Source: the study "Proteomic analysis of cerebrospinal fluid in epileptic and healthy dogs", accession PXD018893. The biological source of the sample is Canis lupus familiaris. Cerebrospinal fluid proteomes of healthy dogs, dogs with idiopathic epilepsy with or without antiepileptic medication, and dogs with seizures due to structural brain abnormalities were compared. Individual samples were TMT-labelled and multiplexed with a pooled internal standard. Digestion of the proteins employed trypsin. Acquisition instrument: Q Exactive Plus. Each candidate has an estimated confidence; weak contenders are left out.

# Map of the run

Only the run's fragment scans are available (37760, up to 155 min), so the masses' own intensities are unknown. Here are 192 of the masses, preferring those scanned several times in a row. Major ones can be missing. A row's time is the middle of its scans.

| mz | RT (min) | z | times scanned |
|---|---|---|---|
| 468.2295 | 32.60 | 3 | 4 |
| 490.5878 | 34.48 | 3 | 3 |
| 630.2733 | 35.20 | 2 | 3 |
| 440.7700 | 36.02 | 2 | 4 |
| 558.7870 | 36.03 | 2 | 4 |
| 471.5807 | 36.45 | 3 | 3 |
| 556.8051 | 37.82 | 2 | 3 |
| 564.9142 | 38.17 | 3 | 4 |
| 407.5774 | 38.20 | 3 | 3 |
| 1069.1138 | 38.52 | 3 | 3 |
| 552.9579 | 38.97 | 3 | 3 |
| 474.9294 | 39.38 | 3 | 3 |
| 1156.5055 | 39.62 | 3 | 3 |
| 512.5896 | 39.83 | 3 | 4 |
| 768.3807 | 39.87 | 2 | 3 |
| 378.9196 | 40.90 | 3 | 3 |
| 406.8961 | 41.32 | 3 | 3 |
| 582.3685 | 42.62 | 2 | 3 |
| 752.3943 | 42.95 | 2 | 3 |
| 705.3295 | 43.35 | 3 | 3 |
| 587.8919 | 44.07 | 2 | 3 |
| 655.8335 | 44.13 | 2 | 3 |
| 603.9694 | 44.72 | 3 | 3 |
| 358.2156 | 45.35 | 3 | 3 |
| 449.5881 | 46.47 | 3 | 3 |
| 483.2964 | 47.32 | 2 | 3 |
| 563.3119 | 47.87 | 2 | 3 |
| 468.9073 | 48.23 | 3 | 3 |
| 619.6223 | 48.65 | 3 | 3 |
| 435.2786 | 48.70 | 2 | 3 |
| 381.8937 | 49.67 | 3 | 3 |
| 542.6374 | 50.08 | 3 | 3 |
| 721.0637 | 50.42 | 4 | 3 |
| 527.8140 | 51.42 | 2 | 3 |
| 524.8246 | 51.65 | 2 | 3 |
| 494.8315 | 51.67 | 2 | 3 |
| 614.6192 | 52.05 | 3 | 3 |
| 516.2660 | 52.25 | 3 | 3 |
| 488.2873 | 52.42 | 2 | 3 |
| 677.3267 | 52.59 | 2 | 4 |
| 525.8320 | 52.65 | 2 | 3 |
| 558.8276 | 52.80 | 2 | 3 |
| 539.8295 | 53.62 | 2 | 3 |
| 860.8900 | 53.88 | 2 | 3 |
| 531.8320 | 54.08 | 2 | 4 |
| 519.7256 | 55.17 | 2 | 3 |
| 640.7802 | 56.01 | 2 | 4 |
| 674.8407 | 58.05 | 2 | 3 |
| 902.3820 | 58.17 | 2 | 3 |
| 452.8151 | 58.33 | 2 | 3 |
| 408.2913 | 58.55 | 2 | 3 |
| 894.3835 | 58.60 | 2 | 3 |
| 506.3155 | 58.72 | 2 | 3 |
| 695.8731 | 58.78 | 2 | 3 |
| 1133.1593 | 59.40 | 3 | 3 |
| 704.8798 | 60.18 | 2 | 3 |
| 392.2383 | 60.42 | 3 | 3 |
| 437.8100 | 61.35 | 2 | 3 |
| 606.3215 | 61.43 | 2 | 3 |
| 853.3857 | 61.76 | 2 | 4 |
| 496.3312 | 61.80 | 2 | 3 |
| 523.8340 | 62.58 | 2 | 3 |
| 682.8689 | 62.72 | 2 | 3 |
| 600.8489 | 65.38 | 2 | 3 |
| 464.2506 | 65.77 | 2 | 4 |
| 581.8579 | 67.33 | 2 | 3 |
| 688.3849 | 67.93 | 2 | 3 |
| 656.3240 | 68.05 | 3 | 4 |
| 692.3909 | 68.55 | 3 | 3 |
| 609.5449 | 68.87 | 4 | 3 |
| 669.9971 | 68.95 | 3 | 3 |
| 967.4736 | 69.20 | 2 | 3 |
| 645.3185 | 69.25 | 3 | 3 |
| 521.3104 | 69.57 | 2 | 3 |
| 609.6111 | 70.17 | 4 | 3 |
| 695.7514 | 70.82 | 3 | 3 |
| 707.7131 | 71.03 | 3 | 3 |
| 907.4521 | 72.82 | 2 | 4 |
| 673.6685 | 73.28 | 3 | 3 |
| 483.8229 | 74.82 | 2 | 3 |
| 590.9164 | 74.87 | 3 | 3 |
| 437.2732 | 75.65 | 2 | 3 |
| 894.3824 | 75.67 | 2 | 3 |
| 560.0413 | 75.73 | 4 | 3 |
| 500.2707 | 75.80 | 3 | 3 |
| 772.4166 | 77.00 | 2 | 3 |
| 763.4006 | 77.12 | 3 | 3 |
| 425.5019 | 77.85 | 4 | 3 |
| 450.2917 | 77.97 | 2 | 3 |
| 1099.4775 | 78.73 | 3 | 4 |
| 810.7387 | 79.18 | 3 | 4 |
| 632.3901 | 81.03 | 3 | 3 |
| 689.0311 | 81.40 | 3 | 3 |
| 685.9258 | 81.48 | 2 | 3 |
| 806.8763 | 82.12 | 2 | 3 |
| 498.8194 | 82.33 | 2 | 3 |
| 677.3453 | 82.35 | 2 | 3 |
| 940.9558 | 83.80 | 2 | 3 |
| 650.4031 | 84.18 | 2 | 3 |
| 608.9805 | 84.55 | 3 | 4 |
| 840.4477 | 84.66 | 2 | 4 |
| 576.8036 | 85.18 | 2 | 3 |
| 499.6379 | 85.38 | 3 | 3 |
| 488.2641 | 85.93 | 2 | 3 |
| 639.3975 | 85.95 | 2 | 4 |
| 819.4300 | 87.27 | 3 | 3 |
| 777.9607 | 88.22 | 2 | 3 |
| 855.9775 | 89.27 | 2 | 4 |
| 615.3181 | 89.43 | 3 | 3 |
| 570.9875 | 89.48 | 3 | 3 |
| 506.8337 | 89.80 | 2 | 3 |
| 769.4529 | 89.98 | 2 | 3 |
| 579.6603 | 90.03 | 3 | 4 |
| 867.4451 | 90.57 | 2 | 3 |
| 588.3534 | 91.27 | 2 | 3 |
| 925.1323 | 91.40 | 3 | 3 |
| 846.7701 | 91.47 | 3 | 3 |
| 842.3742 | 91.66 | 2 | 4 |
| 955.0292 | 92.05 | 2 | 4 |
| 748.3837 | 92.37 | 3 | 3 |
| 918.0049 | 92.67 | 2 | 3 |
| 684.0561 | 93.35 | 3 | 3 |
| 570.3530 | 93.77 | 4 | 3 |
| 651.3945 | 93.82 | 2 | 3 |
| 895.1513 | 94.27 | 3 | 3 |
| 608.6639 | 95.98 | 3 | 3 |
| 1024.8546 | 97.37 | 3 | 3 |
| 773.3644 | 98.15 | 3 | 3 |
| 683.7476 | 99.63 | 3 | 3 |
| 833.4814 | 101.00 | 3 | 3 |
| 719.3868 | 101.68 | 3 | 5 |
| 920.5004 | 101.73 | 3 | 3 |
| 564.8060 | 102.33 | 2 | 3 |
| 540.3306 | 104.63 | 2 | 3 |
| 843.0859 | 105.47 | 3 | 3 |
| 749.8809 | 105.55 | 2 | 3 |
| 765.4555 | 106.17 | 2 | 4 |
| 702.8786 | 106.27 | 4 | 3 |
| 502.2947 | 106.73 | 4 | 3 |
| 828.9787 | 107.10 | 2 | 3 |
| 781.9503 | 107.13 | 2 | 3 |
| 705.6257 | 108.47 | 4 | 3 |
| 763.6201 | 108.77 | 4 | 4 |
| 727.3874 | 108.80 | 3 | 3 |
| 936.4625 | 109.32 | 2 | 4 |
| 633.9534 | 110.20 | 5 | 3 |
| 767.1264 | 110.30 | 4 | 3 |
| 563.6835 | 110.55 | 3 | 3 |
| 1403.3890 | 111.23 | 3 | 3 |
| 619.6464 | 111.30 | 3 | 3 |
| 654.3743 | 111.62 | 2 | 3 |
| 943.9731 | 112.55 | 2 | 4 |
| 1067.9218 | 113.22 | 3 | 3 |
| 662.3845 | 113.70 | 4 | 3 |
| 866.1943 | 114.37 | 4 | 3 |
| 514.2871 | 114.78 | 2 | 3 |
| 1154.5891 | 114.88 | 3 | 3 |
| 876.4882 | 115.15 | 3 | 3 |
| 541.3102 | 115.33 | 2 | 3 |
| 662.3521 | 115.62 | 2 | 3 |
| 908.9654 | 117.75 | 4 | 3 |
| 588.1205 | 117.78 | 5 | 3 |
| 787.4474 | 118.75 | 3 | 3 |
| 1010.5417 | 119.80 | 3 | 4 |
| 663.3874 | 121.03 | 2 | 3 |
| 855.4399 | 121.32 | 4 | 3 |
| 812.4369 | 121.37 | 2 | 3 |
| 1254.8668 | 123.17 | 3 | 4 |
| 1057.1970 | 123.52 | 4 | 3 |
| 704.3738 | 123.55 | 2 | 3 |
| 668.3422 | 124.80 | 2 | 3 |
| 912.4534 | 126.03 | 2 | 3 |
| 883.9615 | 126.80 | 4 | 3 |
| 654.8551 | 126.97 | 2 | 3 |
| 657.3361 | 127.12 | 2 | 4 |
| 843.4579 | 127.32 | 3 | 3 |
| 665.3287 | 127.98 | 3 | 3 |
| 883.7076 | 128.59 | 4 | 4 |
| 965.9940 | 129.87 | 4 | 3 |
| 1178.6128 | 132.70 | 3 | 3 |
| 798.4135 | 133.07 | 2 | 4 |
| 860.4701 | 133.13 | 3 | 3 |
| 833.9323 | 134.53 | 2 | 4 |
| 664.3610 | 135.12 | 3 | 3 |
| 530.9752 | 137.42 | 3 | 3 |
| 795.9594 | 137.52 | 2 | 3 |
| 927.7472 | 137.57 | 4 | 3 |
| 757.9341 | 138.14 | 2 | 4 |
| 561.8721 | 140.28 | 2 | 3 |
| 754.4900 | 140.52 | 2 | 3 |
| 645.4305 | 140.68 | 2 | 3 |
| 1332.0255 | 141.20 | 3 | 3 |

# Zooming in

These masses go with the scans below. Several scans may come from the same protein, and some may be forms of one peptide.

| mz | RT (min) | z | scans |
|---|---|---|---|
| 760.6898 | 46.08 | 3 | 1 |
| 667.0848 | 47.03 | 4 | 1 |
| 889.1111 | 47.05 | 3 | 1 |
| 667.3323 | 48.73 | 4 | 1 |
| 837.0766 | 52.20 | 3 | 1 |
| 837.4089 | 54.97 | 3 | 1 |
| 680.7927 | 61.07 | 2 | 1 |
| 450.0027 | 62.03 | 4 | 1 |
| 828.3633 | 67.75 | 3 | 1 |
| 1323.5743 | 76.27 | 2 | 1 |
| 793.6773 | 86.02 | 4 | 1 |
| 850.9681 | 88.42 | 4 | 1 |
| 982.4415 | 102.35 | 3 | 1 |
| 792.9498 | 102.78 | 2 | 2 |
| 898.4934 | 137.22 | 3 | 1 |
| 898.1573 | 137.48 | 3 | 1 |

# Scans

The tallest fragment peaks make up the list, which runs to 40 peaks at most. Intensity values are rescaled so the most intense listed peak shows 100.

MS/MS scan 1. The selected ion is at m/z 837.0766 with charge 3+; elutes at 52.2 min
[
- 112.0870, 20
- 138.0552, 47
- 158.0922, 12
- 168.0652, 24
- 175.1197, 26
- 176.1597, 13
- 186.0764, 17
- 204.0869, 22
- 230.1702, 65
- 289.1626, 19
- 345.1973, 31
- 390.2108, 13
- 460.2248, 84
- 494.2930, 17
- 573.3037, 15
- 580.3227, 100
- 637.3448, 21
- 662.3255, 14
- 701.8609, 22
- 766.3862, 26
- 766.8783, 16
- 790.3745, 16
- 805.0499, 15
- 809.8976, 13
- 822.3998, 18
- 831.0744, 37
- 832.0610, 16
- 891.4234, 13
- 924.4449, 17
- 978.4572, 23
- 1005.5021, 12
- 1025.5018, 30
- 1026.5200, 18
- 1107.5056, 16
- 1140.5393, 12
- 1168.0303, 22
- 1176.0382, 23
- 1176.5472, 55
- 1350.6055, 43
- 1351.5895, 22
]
Peptide call: (tmt)-DDLGK(tmt)GDNEESTQTGNAGSR, probability 0.99
Assignments: 112.09 (Imm-R-NH3), 158.09 (y1-NH3), 175.12 (y1), 230.17 (cleaved tag), 345.20 (b1), 390.21 (y4), 460.22 (b2), 494.29 (b5²⁺), 573.30 (b3), 580.32 (b7²⁺), 637.34 (b8²⁺), 662.33 (y7), 701.86 (b9²⁺), 766.39 (b10²⁺), 790.37 (y8), 809.90 (b11²⁺), 831.07 (parent-H2O³⁺), 891.42 (y9), 924.44 (b13²⁺), 978.46 (y10), 1025.50 (y18²⁺), 1107.51 (y11), 1350.61 (y13)

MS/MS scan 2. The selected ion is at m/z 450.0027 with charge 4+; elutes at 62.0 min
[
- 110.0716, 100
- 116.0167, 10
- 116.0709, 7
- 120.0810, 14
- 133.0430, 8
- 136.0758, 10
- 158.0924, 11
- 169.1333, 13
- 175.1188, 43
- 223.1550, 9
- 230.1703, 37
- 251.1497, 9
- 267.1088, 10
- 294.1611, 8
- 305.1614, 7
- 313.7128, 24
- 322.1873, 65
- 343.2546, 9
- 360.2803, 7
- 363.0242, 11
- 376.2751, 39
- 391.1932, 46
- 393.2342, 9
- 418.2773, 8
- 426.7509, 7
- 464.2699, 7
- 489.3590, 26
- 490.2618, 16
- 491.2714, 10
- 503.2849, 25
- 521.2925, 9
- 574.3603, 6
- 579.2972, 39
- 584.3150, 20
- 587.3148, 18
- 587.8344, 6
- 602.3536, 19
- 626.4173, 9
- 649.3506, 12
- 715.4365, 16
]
Peptide call: no confident match

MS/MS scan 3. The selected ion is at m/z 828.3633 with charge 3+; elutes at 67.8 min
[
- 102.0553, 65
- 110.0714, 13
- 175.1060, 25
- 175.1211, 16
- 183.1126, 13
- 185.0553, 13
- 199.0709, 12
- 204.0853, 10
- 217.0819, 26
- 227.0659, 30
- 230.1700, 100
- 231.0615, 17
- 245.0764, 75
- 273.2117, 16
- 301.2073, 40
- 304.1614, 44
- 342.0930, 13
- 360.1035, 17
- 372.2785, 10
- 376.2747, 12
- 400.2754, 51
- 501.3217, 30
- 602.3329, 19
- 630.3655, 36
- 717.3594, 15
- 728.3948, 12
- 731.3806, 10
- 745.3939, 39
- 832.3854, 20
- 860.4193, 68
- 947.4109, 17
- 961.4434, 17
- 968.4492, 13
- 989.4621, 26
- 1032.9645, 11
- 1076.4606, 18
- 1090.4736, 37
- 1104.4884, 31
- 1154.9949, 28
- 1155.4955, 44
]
Peptide call: (tmt)-AVTEDDEDEDDDK(tmt)EDEVG, probability 0.99
Assignments: 102.06 (Imm-E), 175.11 (y2), 217.08 (internal-ED-CO), 227.07 (internal-ED-H2O), 230.17 (cleaved tag), 231.06 (internal-DD), 245.08 (internal-ED), 273.21 (a1), 301.21 (b1), 342.09 (internal-EDD-H2O), 360.10 (internal-EDD), 372.28 (a2), 400.28 (b2), 501.32 (b3), 602.33 (internal-DK(tmt)E), 630.37 (b4), 717.36 (internal-DDK(tmt)E), 731.38 (internal-K(tmt)EDE), 745.39 (b5), 860.42 (b6), 989.46 (b7), 1032.96 (b14²⁺), 1090.47 (b15²⁺), 1104.49 (b8), 1154.99 (b16²⁺), 1155.50 (b16²⁺ iso1)

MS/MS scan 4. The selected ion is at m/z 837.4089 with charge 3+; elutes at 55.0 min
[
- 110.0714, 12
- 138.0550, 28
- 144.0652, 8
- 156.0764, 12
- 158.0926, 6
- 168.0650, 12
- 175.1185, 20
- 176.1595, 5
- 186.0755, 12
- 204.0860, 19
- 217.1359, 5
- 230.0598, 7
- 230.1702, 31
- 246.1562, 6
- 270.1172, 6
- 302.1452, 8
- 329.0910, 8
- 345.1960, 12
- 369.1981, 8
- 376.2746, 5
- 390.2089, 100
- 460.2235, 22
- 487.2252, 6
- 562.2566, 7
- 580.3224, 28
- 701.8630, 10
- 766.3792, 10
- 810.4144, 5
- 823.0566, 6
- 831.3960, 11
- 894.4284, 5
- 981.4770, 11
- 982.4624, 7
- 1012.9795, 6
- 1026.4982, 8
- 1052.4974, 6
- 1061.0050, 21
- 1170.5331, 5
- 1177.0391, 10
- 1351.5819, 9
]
Compared with scan 1, this peptide measures about 1.00 Da heavier. Recurring here: that scan's b1, b2, b7²⁺, b9²⁺, b10²⁺, y1 and y4.
Peptide call: (tmt)-DDLGK(tmt)GDNEESTQTGN(deam)AGSR, probability 0.90
Assignments: 158.09 (y1-NH3), 175.12 (y1), 230.17 (cleaved tag), 302.15 (y3-NH3), 345.20 (b1), 390.21 (y4), 460.22 (b2), 487.23 (y5-H2O), 562.26 (y6), 580.32 (b7²⁺), 701.86 (b9²⁺), 766.38 (b10²⁺), 831.40 (parent-H2O³⁺), 1052.50 (b16-NH3²⁺), 1061.01 (b16²⁺)

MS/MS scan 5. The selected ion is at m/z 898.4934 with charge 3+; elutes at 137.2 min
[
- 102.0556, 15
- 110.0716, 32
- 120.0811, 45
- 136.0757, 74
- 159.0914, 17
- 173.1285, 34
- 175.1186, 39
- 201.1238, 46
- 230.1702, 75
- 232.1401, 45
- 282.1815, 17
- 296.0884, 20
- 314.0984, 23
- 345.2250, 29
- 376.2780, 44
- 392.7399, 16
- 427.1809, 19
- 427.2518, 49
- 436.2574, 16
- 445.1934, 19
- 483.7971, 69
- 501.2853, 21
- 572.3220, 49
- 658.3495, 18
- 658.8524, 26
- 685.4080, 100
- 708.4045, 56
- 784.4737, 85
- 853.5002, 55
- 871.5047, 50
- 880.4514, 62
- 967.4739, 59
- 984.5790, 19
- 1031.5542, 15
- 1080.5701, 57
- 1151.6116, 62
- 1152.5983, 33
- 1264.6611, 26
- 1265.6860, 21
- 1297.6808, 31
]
Peptide call: (tmt)-DGVAIVSIEDSLIALSGDYSIIGR isolated at M+1, probability 0.99
Assignments: 102.06 (Imm-E), 136.08 (Imm-Y), 173.13 (internal-SI-CO), 175.12 (y1), 201.12 (internal-SI), 230.17 (cleaved tag), 232.14 (y2), 345.23 (y3), 445.19 (internal-SIED), 501.29 (b3), 572.32 (b4), 685.41 (b5), 708.40 (y6), 784.47 (b6), 853.50 (b7-H2O), 871.50 (b7), 880.45 (y8), 967.47 (y9), 984.58 (b8), 1080.57 (y10), 1151.61 (y11), 1297.68 (b11-H2O)

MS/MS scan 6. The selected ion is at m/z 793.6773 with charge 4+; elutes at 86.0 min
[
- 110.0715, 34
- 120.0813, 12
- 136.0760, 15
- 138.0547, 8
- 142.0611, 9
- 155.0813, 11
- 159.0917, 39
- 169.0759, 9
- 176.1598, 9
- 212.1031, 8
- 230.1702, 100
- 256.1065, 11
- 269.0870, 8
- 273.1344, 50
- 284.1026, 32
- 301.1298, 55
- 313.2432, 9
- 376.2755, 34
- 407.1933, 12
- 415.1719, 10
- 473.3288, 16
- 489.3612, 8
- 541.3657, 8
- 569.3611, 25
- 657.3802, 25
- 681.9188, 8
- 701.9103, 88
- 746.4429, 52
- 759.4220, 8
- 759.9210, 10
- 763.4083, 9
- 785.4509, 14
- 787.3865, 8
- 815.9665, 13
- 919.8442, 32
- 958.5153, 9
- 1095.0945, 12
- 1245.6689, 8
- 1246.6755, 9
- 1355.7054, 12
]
Peptide call: NWNPNK(tmt)PFDQALDPSK(tmt)DPC(cam)LK(tmt), probability 0.90
Assignments: 120.08 (Imm-F), 159.09 (Imm-W), 212.10 (internal-NP), 230.17 (cleaved tag), 273.13 (a2), 284.10 (b2-NH3), 301.13 (b2), 376.28 (y1), 415.17 (b3), 489.36 (y2), 569.36 (internal-PNK(tmt)), 657.38 (internal-DPSK(tmt)), 701.91 (y8²⁺), 746.44 (y4), 759.42 (y9²⁺), 759.92 (y9²⁺ iso1), 815.97 (y10²⁺), 919.84 (y18³⁺), 1095.09 (y15²⁺)

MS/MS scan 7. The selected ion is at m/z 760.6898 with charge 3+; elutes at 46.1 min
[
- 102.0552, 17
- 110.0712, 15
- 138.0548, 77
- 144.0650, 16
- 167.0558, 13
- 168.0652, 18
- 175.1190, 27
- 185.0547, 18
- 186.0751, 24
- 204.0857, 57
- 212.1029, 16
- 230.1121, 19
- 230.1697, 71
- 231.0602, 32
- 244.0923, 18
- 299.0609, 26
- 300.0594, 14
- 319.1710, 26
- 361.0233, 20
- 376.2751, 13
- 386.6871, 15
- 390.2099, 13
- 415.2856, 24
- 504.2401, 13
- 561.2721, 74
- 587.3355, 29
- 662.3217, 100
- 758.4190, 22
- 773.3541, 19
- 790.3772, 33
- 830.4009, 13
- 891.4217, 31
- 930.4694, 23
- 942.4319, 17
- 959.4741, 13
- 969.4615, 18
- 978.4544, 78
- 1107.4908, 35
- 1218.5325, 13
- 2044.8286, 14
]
Relative to scan 1, the neutral mass is about 229.16 Da lighter. Recurring here: scan 1's y1, y4, y7, y8, y9, y10 and y11. Shifted by that mass: that scan's b2 to 231.06.
Peptide call: DDLGK(tmt)GDNEESTQTGNAGSR, probability 0.99
Assignments: 102.06 (Imm-E), 175.12 (y1), 212.10 (internal-TQ-H2O), 230.11 (internal-TQ), 230.17 (cleaved tag), 231.06 (b2), 244.09 (internal-NE), 319.17 (y3), 386.69 (y8-H2O²⁺), 390.21 (y4), 415.29 (internal-GK(tmt)), 561.27 (y6), 587.34 (internal-GK(tmt)GD), 662.32 (y7), 758.42 (b5), 773.35 (y8-NH3), 790.38 (y8), 891.42 (y9), 930.47 (b7), 978.45 (y10), 1107.49 (y11), 1218.53 (y12-H2O)

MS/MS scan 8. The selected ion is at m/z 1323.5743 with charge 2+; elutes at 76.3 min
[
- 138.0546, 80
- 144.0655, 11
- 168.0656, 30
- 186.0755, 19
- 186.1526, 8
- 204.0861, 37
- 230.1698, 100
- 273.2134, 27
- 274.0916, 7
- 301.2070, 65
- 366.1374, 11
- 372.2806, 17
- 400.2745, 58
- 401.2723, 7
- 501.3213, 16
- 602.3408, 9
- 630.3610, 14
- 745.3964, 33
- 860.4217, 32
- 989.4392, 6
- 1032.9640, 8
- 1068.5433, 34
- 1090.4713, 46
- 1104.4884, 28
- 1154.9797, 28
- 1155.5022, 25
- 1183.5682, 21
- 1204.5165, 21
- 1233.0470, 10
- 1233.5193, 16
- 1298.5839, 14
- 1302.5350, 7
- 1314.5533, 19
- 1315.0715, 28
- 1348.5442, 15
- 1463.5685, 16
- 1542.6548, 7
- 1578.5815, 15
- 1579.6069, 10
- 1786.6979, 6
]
Against scan 3, the neutral mass is about 163.07 Da heavier. The peaks in common include scan 3's b3, b4, b5, b6, b8, b14²⁺, b15²⁺ and b16²⁺.
Peptide call: (tmt)-AVTEDDEDEDDDK(tmt)EDEVGY, probability 0.99
Assignments: 230.17 (cleaved tag), 273.21 (a1), 301.21 (b1), 372.28 (a2), 400.27 (b2), 501.32 (b3), 630.36 (b4), 745.40 (b5), 860.42 (b6), 1032.96 (b14²⁺), 1068.54 (y7), 1090.47 (b15²⁺), 1104.49 (b8), 1154.98 (b16²⁺), 1183.57 (y8), 1204.52 (b17²⁺), 1233.05 (b18²⁺), 1233.52 (b9), 1298.58 (y9), 1314.55 (parent-H2O²⁺), 1315.07 (parent-NH3²⁺), 1348.54 (b10), 1463.57 (b11), 1542.65 (y11), 1578.58 (b12)

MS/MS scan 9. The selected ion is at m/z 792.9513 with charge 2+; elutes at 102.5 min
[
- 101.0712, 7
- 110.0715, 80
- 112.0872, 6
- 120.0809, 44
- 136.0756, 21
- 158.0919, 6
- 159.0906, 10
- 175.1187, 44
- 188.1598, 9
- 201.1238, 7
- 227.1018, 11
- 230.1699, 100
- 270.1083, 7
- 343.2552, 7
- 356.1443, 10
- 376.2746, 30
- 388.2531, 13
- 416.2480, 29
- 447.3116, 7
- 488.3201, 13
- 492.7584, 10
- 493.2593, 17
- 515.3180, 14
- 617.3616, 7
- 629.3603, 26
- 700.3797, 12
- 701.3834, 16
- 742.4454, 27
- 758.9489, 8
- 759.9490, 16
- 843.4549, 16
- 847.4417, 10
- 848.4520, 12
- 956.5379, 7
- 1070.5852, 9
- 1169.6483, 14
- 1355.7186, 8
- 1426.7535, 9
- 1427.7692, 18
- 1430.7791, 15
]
Peptide call: no peptide assigned

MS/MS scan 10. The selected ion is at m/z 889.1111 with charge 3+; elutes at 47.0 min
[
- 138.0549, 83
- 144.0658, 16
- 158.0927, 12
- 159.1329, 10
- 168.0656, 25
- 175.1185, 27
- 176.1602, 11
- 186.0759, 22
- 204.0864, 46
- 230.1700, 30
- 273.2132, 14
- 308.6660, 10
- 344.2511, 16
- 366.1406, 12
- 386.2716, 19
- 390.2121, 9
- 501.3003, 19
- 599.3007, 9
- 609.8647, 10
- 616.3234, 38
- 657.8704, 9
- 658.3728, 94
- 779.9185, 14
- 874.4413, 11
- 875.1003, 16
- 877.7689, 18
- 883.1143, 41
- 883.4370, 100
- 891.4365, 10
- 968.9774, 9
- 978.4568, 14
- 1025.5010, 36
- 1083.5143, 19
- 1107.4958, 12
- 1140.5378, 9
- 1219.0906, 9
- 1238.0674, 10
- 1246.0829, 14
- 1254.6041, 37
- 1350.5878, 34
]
Compared with scan 1, this peptide measures about 156.10 Da heavier. Recurring here: scan 1's y1, y4, y9, y10, y11, y13 and y18²⁺. Shifted by that mass, divided by the ion's charge: scan 1's b1 to 501.30 (b2 here), b2 to 616.32 (b3 here), b7²⁺ to 658.37 (b8²⁺ here), b9²⁺ to 779.92 (b10²⁺ here).
Peptide call: (tmt)-RDDLGK(tmt)GDNEESTQTGNAGSR, probability 0.99
Assignments: 158.09 (y1-NH3), 175.12 (y1), 230.17 (cleaved tag), 308.67 (b3²⁺), 386.27 (b1), 390.21 (y4), 501.30 (b2), 599.30 (b3-NH3), 616.32 (b3), 658.37 (b8²⁺), 779.92 (b10²⁺), 883.11 (parent-H2O³⁺), 883.44 (parent-NH3³⁺), 891.44 (y9), 968.98 (y17²⁺), 978.46 (y10), 1025.50 (y18²⁺), 1107.50 (y11), 1140.54 (y20²⁺), 1246.08 (b20²⁺), 1350.59 (y13)

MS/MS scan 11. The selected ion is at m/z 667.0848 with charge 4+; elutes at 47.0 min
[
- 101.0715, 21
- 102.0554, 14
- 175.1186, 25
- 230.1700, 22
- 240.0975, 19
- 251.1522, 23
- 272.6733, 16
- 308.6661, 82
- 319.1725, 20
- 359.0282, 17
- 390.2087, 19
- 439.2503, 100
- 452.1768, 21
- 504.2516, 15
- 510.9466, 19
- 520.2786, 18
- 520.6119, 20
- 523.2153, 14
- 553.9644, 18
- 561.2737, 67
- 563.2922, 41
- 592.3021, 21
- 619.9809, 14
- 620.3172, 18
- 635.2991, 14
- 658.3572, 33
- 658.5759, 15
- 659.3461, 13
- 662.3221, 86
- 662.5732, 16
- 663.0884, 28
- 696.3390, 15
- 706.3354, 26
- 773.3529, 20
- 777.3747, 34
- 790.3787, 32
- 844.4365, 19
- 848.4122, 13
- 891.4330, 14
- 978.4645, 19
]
The same neutral mass as scan 10, in a different charge state and at about the same time. The peaks in common include scan 10's b3²⁺, y1, y4, y9 and y10.
Peptide call: (tmt)-RDDLGK(tmt)GDNEESTQTGNAGSR, probability 0.99
Assignments: 101.07 (Imm-Q), 102.06 (Imm-E), 175.12 (y1), 230.17 (cleaved tag), 251.15 (b2²⁺), 308.67 (b3²⁺), 319.17 (y3), 390.21 (y4), 439.25 (b8³⁺), 504.25 (y5), 520.28 (b10³⁺), 520.61 (b10³⁺ iso1), 561.27 (y6), 563.29 (b11³⁺), 592.30 (b12³⁺), 662.32 (y7), 773.35 (y8-NH3), 790.38 (y8), 844.44 (b11²⁺), 891.43 (y9), 978.46 (y10)

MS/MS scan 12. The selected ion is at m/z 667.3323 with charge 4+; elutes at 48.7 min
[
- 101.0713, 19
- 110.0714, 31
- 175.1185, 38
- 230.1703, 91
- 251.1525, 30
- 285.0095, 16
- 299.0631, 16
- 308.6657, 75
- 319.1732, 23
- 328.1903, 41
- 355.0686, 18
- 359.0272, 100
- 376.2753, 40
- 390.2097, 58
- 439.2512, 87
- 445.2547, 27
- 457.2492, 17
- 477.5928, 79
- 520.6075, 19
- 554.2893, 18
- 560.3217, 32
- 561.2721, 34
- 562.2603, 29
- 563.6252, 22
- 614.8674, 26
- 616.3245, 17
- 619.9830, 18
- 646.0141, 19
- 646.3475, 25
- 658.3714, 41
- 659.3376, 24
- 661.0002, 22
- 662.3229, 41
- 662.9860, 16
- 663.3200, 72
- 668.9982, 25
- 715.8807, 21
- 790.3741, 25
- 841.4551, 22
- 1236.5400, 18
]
Compared with scan 10, the neutral mass is about 0.99 Da heavier. Shared peaks include that scan's b3, b3²⁺, b8²⁺, y1 and y4.
Peptide call: (tmt)-RDDLGK(tmt)GDN(deam)EESTQTGNAGSR, probability 0.95
Assignments: 101.07 (Imm-Q), 175.12 (y1), 230.17 (cleaved tag), 251.15 (b2²⁺), 308.67 (b3²⁺), 319.17 (y3), 390.21 (y4), 439.25 (b8³⁺), 477.59 (b9³⁺), 520.61 (b10³⁺), 561.27 (y6), 563.63 (b11³⁺), 616.32 (b3), 658.37 (b8²⁺), 662.32 (y7), 669.00 (b14³⁺), 715.88 (b9²⁺), 790.37 (y8), 1236.54 (y12)

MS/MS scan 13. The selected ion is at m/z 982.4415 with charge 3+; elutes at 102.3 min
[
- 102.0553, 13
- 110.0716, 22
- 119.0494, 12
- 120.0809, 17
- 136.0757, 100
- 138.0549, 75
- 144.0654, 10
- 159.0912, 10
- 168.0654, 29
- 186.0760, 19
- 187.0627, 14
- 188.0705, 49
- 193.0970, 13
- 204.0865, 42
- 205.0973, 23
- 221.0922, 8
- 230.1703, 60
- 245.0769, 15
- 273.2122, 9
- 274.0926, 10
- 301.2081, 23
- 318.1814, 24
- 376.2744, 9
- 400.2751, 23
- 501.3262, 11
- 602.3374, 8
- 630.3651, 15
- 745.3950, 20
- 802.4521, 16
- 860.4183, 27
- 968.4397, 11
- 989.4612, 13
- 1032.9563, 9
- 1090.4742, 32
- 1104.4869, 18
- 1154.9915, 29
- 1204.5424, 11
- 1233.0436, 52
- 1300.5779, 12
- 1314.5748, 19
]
Compared with scan 8, the neutral mass is about 299.17 Da heavier. The peaks in common include that scan's b5, b6, b8, b14²⁺, b15²⁺, b16²⁺, b17²⁺ and b18²⁺.
Peptide call: (tmt)-AVTEDDEDEDDDK(tmt)EDEVGYIW, probability 0.99
Assignments: 102.06 (Imm-E), 136.08 (Imm-Y), 159.09 (Imm-W), 193.10 (internal-GY-CO), 205.10 (y1), 221.09 (internal-GY), 230.17 (cleaved tag), 245.08 (internal-ED), 273.21 (a1), 301.21 (b1), 318.18 (y2), 400.28 (b2), 501.33 (b3), 602.34 (internal-DK(tmt)E), 630.37 (b4), 745.40 (b5), 860.42 (b6), 968.44 (b13²⁺), 989.46 (b7), 1032.96 (b14²⁺), 1090.47 (b15²⁺), 1104.49 (b8), 1154.99 (b16²⁺), 1204.54 (b17²⁺), 1233.04 (b18²⁺), 1314.57 (b19²⁺)

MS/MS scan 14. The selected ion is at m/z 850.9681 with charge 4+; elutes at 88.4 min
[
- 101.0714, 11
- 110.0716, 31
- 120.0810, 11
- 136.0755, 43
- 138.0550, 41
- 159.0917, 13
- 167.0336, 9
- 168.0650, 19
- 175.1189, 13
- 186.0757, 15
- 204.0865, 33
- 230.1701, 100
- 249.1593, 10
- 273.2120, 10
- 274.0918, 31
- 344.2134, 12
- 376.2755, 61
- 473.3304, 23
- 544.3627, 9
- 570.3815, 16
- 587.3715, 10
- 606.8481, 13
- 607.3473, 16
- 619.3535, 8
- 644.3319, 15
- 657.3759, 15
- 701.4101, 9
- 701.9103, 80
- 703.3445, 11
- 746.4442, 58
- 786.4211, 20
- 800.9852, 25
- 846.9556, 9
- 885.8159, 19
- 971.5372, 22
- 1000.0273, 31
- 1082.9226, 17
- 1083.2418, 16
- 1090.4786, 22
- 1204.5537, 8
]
Compared with scan 6, the neutral mass is about 229.16 Da heavier. The peaks in common include scan 6's y1, y4 and y8²⁺. Shifted by that mass: scan 6's b3 to 644.33.
Peptide call: (tmt)-NWNPNK(tmt)PFDQALDPSK(tmt)DPC(cam)LK(tmt), probability 0.90
Assignments: 101.07 (Imm-Q), 120.08 (Imm-F), 159.09 (Imm-W), 230.17 (cleaved tag), 344.21 (b1), 376.28 (y1), 606.85 (b6²⁺), 607.35 (b6²⁺ iso1), 644.33 (b3), 657.38 (internal-DPSK(tmt)), 701.91 (y8²⁺), 746.44 (y4), 786.42 (b9²⁺), 885.82 (b17³⁺), 1000.03 (b13²⁺)

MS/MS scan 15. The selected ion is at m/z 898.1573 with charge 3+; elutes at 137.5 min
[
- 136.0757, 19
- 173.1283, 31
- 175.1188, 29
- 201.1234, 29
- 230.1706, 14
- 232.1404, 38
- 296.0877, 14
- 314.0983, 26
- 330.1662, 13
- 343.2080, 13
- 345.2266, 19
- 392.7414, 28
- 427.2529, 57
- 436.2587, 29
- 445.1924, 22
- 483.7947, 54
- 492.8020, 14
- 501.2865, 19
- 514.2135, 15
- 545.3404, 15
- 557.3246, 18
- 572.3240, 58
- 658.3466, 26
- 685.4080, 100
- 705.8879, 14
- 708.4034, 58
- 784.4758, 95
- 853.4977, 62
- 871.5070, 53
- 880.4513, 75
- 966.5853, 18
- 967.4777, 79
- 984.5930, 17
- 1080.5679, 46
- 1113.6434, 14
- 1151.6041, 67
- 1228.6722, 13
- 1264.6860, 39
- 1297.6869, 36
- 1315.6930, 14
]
Peptide call: (tmt)-DGVAIVSIEDSLIALSGDYSIIGR, probability 0.99
Assignments: 136.08 (Imm-Y), 173.13 (internal-SI-CO), 175.12 (y1), 201.12 (internal-SI), 230.17 (cleaved tag), 232.14 (y2), 330.17 (internal-SIE), 345.23 (y3), 445.19 (internal-SIED), 501.29 (b3), 545.34 (y5), 572.32 (b4), 685.41 (b5), 708.40 (y6), 784.48 (b6), 853.50 (b7-H2O), 871.51 (b7), 880.45 (y8), 966.59 (b8-H2O), 967.48 (y9), 984.59 (b8), 1080.57 (y10), 1113.64 (b9), 1151.60 (y11), 1228.67 (b10), 1264.69 (y12), 1297.69 (b11-H2O), 1315.69 (b11)

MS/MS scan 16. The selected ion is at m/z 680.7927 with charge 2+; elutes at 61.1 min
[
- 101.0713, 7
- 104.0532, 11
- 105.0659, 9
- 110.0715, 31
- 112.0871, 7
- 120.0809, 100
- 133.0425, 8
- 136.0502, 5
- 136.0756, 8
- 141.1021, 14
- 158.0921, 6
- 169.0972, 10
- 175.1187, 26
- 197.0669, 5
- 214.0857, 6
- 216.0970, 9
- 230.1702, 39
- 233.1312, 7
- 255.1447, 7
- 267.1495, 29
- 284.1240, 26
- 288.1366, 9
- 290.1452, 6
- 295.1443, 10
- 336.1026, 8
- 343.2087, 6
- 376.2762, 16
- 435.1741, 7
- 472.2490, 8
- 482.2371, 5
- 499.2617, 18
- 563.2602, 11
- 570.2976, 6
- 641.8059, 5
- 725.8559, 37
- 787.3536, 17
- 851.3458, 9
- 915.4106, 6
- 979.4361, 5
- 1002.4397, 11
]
Peptide call: none found

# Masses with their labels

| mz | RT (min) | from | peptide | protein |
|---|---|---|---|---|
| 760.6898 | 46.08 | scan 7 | DDLGK(tmt)GDNEESTQTGNAGSR | SOD1 |
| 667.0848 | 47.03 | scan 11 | (tmt)-RDDLGK(tmt)GDNEESTQTGNAGSR | SOD1 |
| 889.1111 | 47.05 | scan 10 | (tmt)-RDDLGK(tmt)GDNEESTQTGNAGSR | SOD1 |
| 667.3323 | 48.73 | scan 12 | (tmt)-RDDLGK(tmt)GDN(deam)EESTQTGNAGSR | SOD1 |
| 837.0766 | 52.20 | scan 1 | (tmt)-DDLGK(tmt)GDNEESTQTGNAGSR | SOD1 |
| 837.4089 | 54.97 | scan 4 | (tmt)-DDLGK(tmt)GDNEESTQTGN(deam)AGSR | SOD1 |
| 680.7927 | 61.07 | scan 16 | unassigned | - |
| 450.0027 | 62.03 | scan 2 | unassigned | - |
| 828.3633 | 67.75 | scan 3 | (tmt)-AVTEDDEDEDDDK(tmt)EDEVG | Testican-1 (A0A8C0SAE7) |
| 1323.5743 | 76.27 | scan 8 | (tmt)-AVTEDDEDEDDDK(tmt)EDEVGY | Testican-1 (A0A8C0SAE7) |
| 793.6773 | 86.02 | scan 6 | NWNPNK(tmt)PFDQALDPSK(tmt)DPC(cam)LK(tmt) | Testican-1 (A0A8C0SAE7) |
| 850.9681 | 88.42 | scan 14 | (tmt)-NWNPNK(tmt)PFDQALDPSK(tmt)DPC(cam)LK(tmt) | Testican-1 (A0A8C0SAE7) |
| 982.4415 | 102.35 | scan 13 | (tmt)-AVTEDDEDEDDDK(tmt)EDEVGYIW | Testican-1 (A0A8C0SAE7) |
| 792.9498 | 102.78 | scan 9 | unassigned | - |
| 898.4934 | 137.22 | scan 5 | (tmt)-DGVAIVSIEDSLIALSGDYSIIGR isolated at M+1 | SOD1 |
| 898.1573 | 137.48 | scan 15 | (tmt)-DGVAIVSIEDSLIALSGDYSIIGR | SOD1 |

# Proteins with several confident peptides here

- Scans 1, 4, 5, 7, 10, 11, 12 and 15: 3 peptides of Superoxide dismutase [Cu-Zn] (SOD1, Q8WNN6). These scans cover residues 92-115 and 123-143 of its 153 residues.
- Scans 3, 6, 8, 13 and 14: 4 peptides of Testican-1 (A0A8C0SAE7). These scans cover residues 14-34 and 365-385 of its 385 residues.